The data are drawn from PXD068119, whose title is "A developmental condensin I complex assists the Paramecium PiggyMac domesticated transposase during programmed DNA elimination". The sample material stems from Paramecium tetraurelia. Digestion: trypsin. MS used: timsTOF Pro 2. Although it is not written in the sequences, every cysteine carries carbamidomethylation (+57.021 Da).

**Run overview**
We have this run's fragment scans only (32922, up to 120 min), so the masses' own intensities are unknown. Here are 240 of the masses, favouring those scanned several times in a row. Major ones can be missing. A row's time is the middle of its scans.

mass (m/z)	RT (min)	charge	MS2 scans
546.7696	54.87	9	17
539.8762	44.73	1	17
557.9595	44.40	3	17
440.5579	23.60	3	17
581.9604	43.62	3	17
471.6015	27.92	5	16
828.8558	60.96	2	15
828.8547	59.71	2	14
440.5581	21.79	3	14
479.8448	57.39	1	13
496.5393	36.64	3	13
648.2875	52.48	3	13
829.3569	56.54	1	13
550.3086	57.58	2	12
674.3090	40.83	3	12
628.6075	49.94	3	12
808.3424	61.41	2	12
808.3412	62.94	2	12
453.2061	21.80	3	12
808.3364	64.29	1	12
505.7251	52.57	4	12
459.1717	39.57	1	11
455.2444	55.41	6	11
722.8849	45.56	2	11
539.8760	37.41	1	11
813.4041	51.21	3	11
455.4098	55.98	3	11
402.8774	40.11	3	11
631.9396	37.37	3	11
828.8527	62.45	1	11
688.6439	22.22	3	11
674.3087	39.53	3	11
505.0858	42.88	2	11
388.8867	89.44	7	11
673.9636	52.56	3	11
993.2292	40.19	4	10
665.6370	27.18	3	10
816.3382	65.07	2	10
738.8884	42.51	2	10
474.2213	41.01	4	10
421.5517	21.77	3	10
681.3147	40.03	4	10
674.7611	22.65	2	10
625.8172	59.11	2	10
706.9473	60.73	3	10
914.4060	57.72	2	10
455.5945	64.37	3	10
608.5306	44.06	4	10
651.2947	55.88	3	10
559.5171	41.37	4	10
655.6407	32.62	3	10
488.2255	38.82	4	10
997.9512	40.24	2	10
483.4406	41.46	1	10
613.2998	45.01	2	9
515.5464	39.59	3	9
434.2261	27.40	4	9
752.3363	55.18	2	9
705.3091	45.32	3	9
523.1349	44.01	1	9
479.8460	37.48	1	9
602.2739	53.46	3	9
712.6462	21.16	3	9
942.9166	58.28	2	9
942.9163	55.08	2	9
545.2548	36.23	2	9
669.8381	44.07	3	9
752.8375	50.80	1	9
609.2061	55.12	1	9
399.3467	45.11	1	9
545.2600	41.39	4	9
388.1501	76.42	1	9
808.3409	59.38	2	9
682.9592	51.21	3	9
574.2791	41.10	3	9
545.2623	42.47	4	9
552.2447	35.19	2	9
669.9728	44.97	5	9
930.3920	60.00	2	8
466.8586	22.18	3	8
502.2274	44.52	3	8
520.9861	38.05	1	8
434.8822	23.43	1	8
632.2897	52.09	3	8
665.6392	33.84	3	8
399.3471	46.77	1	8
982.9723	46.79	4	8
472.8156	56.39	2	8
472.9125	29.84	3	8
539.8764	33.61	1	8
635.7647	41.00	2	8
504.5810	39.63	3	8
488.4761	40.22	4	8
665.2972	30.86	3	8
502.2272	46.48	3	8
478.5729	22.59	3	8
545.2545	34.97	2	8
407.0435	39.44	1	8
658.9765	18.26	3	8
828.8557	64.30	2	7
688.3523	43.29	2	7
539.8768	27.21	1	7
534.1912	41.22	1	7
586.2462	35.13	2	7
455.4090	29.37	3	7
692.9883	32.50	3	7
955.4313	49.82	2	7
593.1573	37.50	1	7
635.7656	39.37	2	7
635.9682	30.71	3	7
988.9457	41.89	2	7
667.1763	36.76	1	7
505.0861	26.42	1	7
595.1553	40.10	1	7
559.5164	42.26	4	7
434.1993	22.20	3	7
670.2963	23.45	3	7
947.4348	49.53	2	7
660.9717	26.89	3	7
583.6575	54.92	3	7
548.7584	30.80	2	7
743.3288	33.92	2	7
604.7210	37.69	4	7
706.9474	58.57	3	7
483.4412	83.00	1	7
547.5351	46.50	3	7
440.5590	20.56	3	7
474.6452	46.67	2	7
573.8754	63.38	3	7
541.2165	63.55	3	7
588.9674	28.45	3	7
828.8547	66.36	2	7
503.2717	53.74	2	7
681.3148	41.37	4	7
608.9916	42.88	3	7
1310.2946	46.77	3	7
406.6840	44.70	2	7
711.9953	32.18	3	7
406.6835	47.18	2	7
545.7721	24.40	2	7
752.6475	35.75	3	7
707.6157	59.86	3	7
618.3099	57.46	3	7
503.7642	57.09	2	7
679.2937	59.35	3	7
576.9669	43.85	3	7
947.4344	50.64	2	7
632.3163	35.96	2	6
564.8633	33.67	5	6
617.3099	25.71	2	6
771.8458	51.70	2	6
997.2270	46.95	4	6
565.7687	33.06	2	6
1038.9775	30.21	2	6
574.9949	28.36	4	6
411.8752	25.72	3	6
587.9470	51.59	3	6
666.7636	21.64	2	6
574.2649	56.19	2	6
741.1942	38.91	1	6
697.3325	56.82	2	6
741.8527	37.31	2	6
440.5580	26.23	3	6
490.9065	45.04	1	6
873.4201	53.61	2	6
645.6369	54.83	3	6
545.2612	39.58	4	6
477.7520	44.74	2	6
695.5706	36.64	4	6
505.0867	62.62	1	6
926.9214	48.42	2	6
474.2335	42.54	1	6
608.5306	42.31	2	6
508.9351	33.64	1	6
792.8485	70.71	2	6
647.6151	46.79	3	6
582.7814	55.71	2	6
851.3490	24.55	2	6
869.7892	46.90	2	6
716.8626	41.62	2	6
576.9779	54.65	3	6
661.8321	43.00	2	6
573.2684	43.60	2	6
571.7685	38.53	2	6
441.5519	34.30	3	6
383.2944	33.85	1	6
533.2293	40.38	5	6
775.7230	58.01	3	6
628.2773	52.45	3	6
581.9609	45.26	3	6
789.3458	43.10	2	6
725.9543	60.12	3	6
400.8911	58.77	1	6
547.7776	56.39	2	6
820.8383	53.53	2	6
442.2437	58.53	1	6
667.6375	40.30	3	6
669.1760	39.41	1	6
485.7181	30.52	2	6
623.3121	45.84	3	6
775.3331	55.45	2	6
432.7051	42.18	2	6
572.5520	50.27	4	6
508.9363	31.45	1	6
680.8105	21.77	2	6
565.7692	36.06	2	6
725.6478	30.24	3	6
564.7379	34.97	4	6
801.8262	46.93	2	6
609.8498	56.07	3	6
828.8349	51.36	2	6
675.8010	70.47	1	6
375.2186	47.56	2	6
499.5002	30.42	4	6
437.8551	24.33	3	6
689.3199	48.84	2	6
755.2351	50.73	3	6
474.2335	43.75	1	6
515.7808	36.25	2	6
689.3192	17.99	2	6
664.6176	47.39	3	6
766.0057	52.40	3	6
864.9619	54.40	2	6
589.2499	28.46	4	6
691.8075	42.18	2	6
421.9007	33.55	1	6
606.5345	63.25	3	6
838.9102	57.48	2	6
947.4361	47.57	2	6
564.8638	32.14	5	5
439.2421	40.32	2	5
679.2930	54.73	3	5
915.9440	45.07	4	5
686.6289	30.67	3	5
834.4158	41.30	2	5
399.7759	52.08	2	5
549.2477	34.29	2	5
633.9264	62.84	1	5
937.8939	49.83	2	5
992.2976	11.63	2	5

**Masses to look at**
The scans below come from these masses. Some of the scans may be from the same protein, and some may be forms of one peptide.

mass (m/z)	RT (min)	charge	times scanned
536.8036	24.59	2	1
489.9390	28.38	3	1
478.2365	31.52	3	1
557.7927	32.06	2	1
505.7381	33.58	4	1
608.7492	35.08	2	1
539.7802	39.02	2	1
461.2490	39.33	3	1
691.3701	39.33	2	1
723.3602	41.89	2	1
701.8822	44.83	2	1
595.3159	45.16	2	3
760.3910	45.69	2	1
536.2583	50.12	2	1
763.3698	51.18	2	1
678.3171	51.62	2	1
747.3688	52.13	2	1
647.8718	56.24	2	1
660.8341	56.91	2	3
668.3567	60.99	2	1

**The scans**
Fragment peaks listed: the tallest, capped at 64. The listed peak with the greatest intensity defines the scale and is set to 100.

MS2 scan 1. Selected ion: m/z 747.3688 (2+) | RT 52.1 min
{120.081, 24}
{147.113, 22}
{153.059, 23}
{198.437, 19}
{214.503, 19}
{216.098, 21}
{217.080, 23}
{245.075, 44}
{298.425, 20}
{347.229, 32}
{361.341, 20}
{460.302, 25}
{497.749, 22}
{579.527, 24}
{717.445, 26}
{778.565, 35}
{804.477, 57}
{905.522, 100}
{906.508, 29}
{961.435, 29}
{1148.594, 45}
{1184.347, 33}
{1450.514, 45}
ID: DETNETSGSLLSIK
Confidence: 99%
From: Peptidase M16 C-terminal domain-containing protein (GSPATT00015599001, A0DCF4)
Peak identities: y1 = 147.113, y3 = 347.229, y4 = 460.302, y7 = 717.445, y8 = 804.477, y9 = 905.522, y11 = 1148.594, b2 = 245.075, a2 = 217.080, internal-TN = 216.098

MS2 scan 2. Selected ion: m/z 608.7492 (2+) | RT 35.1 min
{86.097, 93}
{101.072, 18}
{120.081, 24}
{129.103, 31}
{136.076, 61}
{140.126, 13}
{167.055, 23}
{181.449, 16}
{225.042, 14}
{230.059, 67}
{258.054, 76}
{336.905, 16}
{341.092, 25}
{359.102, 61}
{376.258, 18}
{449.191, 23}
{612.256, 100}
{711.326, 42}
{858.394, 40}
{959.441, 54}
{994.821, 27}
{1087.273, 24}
ID: unknown

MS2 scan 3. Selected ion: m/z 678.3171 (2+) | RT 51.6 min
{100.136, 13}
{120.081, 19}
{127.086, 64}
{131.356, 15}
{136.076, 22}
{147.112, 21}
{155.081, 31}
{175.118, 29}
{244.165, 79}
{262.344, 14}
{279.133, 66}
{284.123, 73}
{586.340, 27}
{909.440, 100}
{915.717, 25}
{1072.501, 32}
ID: GPEYFNEFQPK
Confidence: 99%
From: Uncharacterized protein (GSPATT00016352001, A0DEQ9)
Peak identities: y1 = 147.112, y2 = 244.165, y7 = 909.440, y8 = 1072.501, b2 = 155.081, b3 = 284.123, a2 = 127.086, imm. F = 120.081, imm. Y = 136.076

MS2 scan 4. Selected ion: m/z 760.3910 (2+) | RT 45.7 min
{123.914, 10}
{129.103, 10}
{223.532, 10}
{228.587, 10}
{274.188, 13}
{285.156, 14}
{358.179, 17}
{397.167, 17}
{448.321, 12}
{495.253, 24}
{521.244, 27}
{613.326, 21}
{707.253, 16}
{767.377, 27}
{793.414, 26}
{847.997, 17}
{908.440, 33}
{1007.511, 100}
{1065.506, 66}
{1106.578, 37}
ID: INGEVVDGAGIGGYAK
Confidence: 90%
From: NAD(P) transhydrogenase, mitochondrial (GSPATT00003120001, A0DYN5)
Peak identities: y5 = 495.253, y9 = 793.414, y10 = 908.440, y11 = 1007.511, y12 = 1106.578, b3 = 285.156, y1-H2O = 129.103, b4-NH3 = 397.167, b12-NH3 = 1065.506

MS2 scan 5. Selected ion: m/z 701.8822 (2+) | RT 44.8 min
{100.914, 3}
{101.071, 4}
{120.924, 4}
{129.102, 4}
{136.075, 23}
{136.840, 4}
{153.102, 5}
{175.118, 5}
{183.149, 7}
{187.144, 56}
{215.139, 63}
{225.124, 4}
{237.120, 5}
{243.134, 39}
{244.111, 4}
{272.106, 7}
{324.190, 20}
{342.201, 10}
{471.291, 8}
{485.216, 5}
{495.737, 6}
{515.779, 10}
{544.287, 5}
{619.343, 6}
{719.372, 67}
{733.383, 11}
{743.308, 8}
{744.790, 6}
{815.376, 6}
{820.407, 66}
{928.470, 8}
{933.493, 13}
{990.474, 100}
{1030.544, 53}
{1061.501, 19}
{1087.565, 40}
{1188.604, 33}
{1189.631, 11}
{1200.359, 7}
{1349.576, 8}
ID: TLTGPISNTELTR
Confidence: 99%
From: Peptidase M16 C-terminal domain-containing protein (GSPATT00015599001, A0DCF4)
Peak identities: y1 = 175.118, y5 = 619.343, y6 = 733.383, y7 = 820.407, y8 = 933.493, y9 = 1030.544, y9(2+) = 515.779, y10 = 1087.565, y10(2+) = 544.287, y11 = 1188.604, b2 = 215.139, a2 = 187.144, internal-EL = 243.134

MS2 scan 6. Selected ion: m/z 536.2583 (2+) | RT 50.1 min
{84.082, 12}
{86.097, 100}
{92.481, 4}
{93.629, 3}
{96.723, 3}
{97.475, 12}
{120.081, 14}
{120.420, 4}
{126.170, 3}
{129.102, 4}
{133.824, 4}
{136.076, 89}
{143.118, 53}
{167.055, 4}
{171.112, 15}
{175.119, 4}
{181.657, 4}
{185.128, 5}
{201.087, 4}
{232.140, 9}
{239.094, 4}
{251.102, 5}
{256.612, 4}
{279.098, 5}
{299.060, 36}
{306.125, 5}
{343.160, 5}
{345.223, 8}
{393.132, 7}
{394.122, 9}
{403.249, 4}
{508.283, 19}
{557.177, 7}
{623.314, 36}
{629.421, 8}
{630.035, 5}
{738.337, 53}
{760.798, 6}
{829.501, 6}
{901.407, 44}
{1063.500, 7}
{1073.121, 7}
ID: GLYDDYIGR
Confidence: 99%
From: Uncharacterized protein (GSPATT00027110001, A0EHJ5)
Peak identities: y1 = 175.119, y2 = 232.140, y3 = 345.223, y4 = 508.283, y5 = 623.314, y6 = 738.337, y7 = 901.407, b2 = 171.112, a2 = 143.118, internal-YD-CO = 251.102, internal-YD = 279.098, internal-YDD = 394.122, imm. L/I = 86.097, imm. Y = 136.076

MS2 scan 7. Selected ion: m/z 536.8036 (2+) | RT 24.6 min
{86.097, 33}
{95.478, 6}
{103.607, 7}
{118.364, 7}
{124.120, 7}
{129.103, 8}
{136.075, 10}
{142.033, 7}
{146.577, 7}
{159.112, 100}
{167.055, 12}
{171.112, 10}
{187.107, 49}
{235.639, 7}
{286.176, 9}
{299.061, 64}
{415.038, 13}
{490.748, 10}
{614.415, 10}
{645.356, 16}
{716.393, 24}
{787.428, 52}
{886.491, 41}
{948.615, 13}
ID: SVVAANAAIEK
Confidence: 90%
From: Peptidase M16 C-terminal domain-containing protein (GSPATT00015599001, A0DCF4)
Peak identities: y6 = 645.356, y7 = 716.393, y8 = 787.428, y9 = 886.491, b2 = 187.107, b3 = 286.176, y1-H2O = 129.103, a2 = 159.112, internal-VA = 171.112, imm. L/I = 86.097

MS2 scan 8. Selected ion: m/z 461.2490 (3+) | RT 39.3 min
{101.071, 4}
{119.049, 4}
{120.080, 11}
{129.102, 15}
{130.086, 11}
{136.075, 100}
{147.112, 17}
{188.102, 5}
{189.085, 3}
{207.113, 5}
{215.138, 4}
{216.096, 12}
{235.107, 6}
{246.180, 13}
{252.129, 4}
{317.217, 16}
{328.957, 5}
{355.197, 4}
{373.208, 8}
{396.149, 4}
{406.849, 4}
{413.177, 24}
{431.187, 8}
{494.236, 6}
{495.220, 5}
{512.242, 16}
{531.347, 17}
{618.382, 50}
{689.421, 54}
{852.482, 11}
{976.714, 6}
ID: NTQSVYASTLAVK
Confidence: 99%
From: Ribosomal eL28/Mak16 domain-containing protein (GSPATT00017032001, A0DHZ4)
Peak identities: y1 = 147.112, y2 = 246.180, y3 = 317.217, y5 = 531.347, y6 = 618.382, y7 = 689.421, y8 = 852.482, b2 = 216.096, b4 = 431.187, y1-H2O = 129.102, y1-NH3 = 130.086, b4-H2O = 413.177, b5-H2O = 512.242, a2 = 188.102, internal-ST = 189.085, internal-YA-CO = 207.113, internal-TL = 215.138, internal-YA = 235.107, internal-ASTL = 373.208, imm. Q = 101.071, imm. Y = 136.075

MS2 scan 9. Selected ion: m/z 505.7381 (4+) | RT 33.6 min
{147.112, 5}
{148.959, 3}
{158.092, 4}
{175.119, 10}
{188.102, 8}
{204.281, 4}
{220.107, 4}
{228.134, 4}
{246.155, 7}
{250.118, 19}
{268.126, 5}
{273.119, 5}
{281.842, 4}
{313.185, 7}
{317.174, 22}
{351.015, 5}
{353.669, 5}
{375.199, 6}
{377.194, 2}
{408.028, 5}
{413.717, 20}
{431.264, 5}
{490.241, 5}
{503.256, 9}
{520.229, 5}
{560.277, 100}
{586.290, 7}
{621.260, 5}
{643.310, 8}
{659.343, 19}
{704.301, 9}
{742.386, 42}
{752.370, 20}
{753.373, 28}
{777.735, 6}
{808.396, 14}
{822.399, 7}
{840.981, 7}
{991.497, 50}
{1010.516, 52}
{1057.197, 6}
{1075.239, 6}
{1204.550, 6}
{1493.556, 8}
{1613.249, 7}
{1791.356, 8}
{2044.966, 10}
ID: unidentified

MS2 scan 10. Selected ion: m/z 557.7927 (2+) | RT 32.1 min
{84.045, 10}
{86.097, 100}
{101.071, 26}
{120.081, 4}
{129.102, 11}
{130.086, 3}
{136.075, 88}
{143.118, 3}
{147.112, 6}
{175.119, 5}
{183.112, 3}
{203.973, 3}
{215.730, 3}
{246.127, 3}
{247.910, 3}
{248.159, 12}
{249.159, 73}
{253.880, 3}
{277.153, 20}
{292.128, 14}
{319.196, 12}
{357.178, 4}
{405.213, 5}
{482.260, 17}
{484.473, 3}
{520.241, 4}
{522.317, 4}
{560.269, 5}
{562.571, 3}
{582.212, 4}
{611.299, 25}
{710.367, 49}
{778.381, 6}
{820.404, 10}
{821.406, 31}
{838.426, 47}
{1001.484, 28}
ID: IYQVEYATK
Confidence: 99%
From: Proteasome alpha-type subunits domain-containing protein (GSPATT00038556001, A0CI35)
Peak identities: y1 = 147.112, y2 = 248.159, y3 = 319.196, y4 = 482.260, y5 = 611.299, y6 = 710.367, y7 = 838.426, y8 = 1001.484, b2 = 277.153, b3 = 405.213, y1-H2O = 129.102, y1-NH3 = 130.086, y7-NH3 = 821.406, a2 = 249.159, internal-YQ = 292.128, internal-YQVE = 520.241, imm. E-H2O = 84.045, imm. L/I = 86.097, imm. Q = 101.071, imm. Y = 136.075

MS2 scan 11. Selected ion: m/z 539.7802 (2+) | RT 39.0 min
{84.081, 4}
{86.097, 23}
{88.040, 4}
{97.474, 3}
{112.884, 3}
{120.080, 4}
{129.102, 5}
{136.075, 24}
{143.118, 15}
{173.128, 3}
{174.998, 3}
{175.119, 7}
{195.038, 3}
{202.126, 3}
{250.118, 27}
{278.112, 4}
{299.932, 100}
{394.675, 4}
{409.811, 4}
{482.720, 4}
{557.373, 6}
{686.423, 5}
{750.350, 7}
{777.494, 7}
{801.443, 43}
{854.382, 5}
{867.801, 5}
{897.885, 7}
ID: NYDEAVLVR
Confidence: 98%
From: a variant or close relative of Uncharacterized protein (GSPATT00037757001, A0CEV1)
Peak identities: y1 = 175.119, y5 = 557.373, y6 = 686.423, y7 = 801.443, b2 = 278.112, a2 = 250.118, imm. L/I = 86.097, imm. D = 88.040, imm. Y = 136.075

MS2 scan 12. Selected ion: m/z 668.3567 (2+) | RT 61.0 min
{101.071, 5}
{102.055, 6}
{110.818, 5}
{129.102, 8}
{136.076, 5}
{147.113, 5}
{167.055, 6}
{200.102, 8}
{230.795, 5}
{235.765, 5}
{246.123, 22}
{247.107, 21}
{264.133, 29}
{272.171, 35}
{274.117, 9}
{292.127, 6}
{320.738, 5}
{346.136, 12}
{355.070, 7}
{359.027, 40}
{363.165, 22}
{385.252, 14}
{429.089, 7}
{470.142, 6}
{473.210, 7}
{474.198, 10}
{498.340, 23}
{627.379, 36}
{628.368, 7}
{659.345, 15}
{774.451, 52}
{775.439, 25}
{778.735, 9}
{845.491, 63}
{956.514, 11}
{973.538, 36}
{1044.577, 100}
ID: QYAQAFEIIPR
Confidence: 99%
From: T-complex protein 1 subunit alpha (GSPATT00009159001, A0CPQ0)
Peak identities: y2 = 272.171, y3 = 385.252, y4 = 498.340, y5 = 627.379, y6 = 774.451, y7 = 845.491, y8 = 973.538, y9 = 1044.577, b2 = 292.127, b3 = 363.165, y8-NH3 = 956.514, b2-H2O = 274.117, b3-NH3 = 346.136, b4-H2O = 473.210, b4-NH3 = 474.198, a1 = 101.071, a2 = 264.133, prec-H2O(2+) = 659.345, internal-AQ = 200.102, imm. E = 102.055, imm. Y = 136.076

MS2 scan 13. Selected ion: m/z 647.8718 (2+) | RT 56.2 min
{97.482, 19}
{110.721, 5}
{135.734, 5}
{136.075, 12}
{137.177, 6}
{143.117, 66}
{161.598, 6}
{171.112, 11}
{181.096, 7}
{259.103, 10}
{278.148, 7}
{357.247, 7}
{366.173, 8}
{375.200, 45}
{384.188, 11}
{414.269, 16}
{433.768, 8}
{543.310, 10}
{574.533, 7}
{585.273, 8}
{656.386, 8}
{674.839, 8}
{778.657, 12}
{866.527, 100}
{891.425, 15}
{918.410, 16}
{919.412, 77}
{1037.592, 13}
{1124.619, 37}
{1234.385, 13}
ID: GISGNPLIEGPLK
Confidence: 99%
From: C2H2-type domain-containing protein (GSPATT00022592001, A0E2A3)
Peak identities: y3 = 357.247, y4 = 414.269, y5 = 543.310, y6 = 656.386, y8 = 866.527, y8(2+) = 433.768, y10 = 1037.592, y11 = 1124.619, b2 = 171.112, a2 = 143.117, internal-SGN = 259.103

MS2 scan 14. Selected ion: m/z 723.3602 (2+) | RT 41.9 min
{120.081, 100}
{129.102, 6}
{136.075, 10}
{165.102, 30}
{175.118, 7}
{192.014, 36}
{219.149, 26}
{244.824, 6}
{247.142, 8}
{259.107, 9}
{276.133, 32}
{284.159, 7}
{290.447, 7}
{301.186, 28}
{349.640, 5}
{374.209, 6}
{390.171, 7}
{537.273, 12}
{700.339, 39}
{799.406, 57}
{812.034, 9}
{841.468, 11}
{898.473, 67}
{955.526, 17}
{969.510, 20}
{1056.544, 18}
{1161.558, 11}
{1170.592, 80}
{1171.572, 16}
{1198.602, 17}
ID: FQNSAVVYYAQR
Confidence: 99%
From: Uncharacterized protein (GSPATT00030331001, A0BMC8)
Peak identities: y1 = 175.118, y3 = 374.209, y4 = 537.273, y5 = 700.339, y6 = 799.406, y7 = 898.473, y8 = 969.510, y9 = 1056.544, y10 = 1170.592, b2 = 276.133, b3 = 390.171, b2-NH3 = 259.107, imm. F = 120.081, imm. Y = 136.075

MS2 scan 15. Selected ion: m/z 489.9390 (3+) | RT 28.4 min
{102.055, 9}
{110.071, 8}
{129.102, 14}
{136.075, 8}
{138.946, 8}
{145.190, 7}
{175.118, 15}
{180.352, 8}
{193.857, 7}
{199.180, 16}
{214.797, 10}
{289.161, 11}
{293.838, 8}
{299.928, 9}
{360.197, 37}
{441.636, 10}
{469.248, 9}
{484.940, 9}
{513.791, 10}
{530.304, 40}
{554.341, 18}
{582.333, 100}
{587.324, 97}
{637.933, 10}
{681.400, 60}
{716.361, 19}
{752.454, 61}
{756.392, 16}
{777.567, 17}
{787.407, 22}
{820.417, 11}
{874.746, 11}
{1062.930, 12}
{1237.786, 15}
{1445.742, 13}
ID: NRPTLVAEGGLANR
Confidence: 99%
From: Peptidase M16 C-terminal domain-containing protein (GSPATT00015599001, A0DCF4)
Peak identities: y1 = 175.118, y2 = 289.161, y3 = 360.197, y5 = 530.304, y6 = 587.324, y7 = 716.361, y8 = 787.407, b4 = 469.248, b5 = 582.333, b6 = 681.400, a5 = 554.341, imm. E = 102.055

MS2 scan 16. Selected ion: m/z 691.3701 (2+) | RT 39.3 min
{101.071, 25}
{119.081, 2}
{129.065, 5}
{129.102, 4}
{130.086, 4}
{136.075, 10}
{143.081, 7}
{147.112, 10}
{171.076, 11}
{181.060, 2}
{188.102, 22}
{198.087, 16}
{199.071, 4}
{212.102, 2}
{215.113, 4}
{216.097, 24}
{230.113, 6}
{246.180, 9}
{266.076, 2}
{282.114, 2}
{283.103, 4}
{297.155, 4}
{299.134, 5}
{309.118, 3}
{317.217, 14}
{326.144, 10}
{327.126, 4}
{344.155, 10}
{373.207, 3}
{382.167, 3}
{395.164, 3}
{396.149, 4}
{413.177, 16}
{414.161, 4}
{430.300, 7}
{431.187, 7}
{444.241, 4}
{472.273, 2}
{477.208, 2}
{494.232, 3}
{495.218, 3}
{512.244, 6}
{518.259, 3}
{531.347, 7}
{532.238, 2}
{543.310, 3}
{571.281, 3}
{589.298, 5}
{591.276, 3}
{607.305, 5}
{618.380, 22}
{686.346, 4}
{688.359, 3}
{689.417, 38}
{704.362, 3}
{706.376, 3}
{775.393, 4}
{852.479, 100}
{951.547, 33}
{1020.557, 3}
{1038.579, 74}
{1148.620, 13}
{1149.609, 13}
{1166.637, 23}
Same neutral mass as scan 8, in a different charge state and at about the same time. The peaks in common include that scan's b4, y1, y2, y3, y5, y6, y7 and y8.
ID: NTQSVYASTLAVK
Confidence: 99%
From: Ribosomal eL28/Mak16 domain-containing protein (GSPATT00017032001, A0DHZ4)
Peak identities: y1 = 147.112, y2 = 246.180, y3 = 317.217, y4 = 430.300, y5 = 531.347, y6 = 618.380, y7 = 689.417, y8 = 852.479, y9 = 951.547, y10 = 1038.579, y11 = 1166.637, b2 = 216.097, b3 = 344.155, b4 = 431.187, y1-H2O = 129.102, y1-NH3 = 130.086, y11-H2O = 1148.620, y11-NH3 = 1149.609, b2-H2O = 198.087, b2-NH3 = 199.071, b3-H2O = 326.144, b3-NH3 = 327.126, b4-H2O = 413.177, b4-NH3 = 414.161, b5-H2O = 512.244, a2 = 188.102, internal-TQ-H2O = 212.102, internal-TQ = 230.113, internal-ASTL = 373.207, imm. Q = 101.071, imm. Y = 136.075

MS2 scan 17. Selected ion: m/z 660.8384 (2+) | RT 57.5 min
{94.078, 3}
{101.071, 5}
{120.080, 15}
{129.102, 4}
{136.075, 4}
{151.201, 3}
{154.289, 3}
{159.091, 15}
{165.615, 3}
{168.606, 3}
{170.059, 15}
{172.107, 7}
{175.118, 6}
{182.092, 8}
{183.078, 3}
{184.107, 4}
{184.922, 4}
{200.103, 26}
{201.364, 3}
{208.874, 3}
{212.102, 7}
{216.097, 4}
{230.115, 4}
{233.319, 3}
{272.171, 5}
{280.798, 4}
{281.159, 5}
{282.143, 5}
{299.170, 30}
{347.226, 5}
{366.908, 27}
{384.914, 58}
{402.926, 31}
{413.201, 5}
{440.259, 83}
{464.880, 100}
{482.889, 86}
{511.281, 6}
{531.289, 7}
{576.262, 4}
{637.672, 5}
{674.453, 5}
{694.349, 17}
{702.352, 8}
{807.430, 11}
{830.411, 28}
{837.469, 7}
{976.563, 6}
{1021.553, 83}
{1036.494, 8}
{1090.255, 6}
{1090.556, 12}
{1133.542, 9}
ID: QTFIQFDPAPR as its M+1 isotope
Confidence: 90%
From: Serine/threonine-protein phosphatase (GSPATT00016101001, A0DDZ2)
Peak identities: y1 = 175.118, y2 = 272.171, y4 = 440.259, y6 = 702.352, y7 = 830.411, y9 = 1090.556, b2 = 230.115, b2-H2O = 212.102, a1 = 101.071, imm. F = 120.080

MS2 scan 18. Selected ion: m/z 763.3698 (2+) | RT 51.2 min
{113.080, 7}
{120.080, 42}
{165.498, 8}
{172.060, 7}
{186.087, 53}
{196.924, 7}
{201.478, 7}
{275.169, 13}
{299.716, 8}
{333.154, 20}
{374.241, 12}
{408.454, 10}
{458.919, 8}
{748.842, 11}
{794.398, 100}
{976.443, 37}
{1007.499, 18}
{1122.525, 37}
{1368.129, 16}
ID: ANFADNVYQEVGAK
Confidence: 99%
From: NAD(P) transhydrogenase, mitochondrial (GSPATT00003120001, A0DYN5)
Peak identities: y3 = 275.169, y4 = 374.241, y7 = 794.398, y9 = 1007.499, y10 = 1122.525, b2 = 186.087, b3 = 333.154, imm. F = 120.080

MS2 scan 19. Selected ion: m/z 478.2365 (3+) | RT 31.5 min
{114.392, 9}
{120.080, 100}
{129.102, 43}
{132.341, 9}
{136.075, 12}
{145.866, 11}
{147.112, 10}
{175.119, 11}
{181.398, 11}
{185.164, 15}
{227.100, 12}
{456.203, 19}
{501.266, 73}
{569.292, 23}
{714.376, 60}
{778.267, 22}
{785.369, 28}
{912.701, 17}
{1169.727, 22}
ID: KPDDITDFPEQK
Confidence: 90%
From: Iron-binding zinc finger CDGSH type domain-containing protein (GSPATT00027528001, A0EIQ8)
Peak identities: y1 = 147.112, y4 = 501.266, b4 = 456.203, b5 = 569.292, b7 = 785.369, y1-H2O = 129.102, internal-PE = 227.100, imm. F = 120.080

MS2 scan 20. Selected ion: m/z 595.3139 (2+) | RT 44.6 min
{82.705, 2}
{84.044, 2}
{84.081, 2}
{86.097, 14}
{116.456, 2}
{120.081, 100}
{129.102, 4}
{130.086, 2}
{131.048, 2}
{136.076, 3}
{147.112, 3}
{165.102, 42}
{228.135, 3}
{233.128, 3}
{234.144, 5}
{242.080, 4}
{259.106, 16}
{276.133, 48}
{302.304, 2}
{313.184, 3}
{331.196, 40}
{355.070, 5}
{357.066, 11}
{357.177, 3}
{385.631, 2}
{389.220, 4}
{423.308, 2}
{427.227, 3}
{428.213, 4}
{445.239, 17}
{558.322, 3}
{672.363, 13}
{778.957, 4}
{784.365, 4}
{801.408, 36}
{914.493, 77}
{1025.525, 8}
ID: FQLENINPSK
Confidence: 99%
From: Peptidase M16 C-terminal domain-containing protein (GSPATT00015599001, A0DCF4)
Peak identities: y1 = 147.112, y2 = 234.144, y3 = 331.196, y4 = 445.239, y5 = 558.322, y6 = 672.363, y7 = 801.408, y8 = 914.493, b2 = 276.133, b3 = 389.220, y1-H2O = 129.102, y1-NH3 = 130.086, y3-H2O = 313.184, y4-H2O = 427.227, y4-NH3 = 428.213, b2-NH3 = 259.106, internal-NI = 228.135, internal-LEN = 357.177, imm. E-H2O = 84.044, imm. K-NH3 = 84.081, imm. L/I = 86.097, imm. F = 120.081

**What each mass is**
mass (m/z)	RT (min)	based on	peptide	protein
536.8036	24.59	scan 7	SVVAANAAIEK	Peptidase M16 C-terminal domain-containing protein (A0DCF4)
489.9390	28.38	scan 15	NRPTLVAEGGLANR	Peptidase M16 C-terminal domain-containing protein (A0DCF4)
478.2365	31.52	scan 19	KPDDITDFPEQK	Iron-binding zinc finger CDGSH type domain-containing protein (A0EIQ8)
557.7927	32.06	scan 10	IYQVEYATK	Proteasome alpha-type subunits domain-containing protein (A0CI35)
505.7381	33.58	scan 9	unassigned	-
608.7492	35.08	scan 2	unassigned	-
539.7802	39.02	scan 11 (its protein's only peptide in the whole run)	NYDEAVLVR	a variant or close relative of Uncharacterized protein (A0CEV1) (rests on one peptide)
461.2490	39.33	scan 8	NTQSVYASTLAVK	Ribosomal eL28/Mak16 domain-containing protein (A0DHZ4)
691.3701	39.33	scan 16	NTQSVYASTLAVK	Ribosomal eL28/Mak16 domain-containing protein (A0DHZ4)
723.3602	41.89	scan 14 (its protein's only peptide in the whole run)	FQNSAVVYYAQR	Uncharacterized protein (A0BMC8) (rests on one peptide)
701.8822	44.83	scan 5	TLTGPISNTELTR	Peptidase M16 C-terminal domain-containing protein (A0DCF4)
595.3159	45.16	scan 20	FQLENINPSK	Peptidase M16 C-terminal domain-containing protein (A0DCF4)
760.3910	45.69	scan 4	INGEVVDGAGIGGYAK	NAD(P) transhydrogenase, mitochondrial (A0DYN5)
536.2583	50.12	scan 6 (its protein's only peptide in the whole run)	GLYDDYIGR	Uncharacterized protein (A0EHJ5) (rests on one peptide)
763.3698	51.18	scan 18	ANFADNVYQEVGAK	NAD(P) transhydrogenase, mitochondrial (A0DYN5)
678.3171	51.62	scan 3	GPEYFNEFQPK	Uncharacterized protein (A0DEQ9)
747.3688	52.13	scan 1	DETNETSGSLLSIK	Peptidase M16 C-terminal domain-containing protein (A0DCF4)
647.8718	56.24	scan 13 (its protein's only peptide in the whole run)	GISGNPLIEGPLK	C2H2-type domain-containing protein (A0E2A3) (rests on one peptide)
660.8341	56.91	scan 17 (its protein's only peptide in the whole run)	QTFIQFDPAPR as its M+1 isotope	Serine/threonine-protein phosphatase (A0DDZ2) (rests on one peptide)
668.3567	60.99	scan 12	QYAQAFEIIPR	T-complex protein 1 subunit alpha (A0CPQ0)

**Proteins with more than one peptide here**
- Scans 1, 5, 7, 15 and 20: 5 peptides of Peptidase M16 C-terminal domain-containing protein (GSPATT00015599001, A0DCF4). These scans cover residues 97-110, 172-182, 235-244, 384-396 and 456-469 of its 481 residues.
- Scans 4 and 18: 2 peptides of NAD(P) transhydrogenase, mitochondrial (GSPATT00003120001, A0DYN5). These scans cover residues 75-88 and 247-262 of its 1044 residues.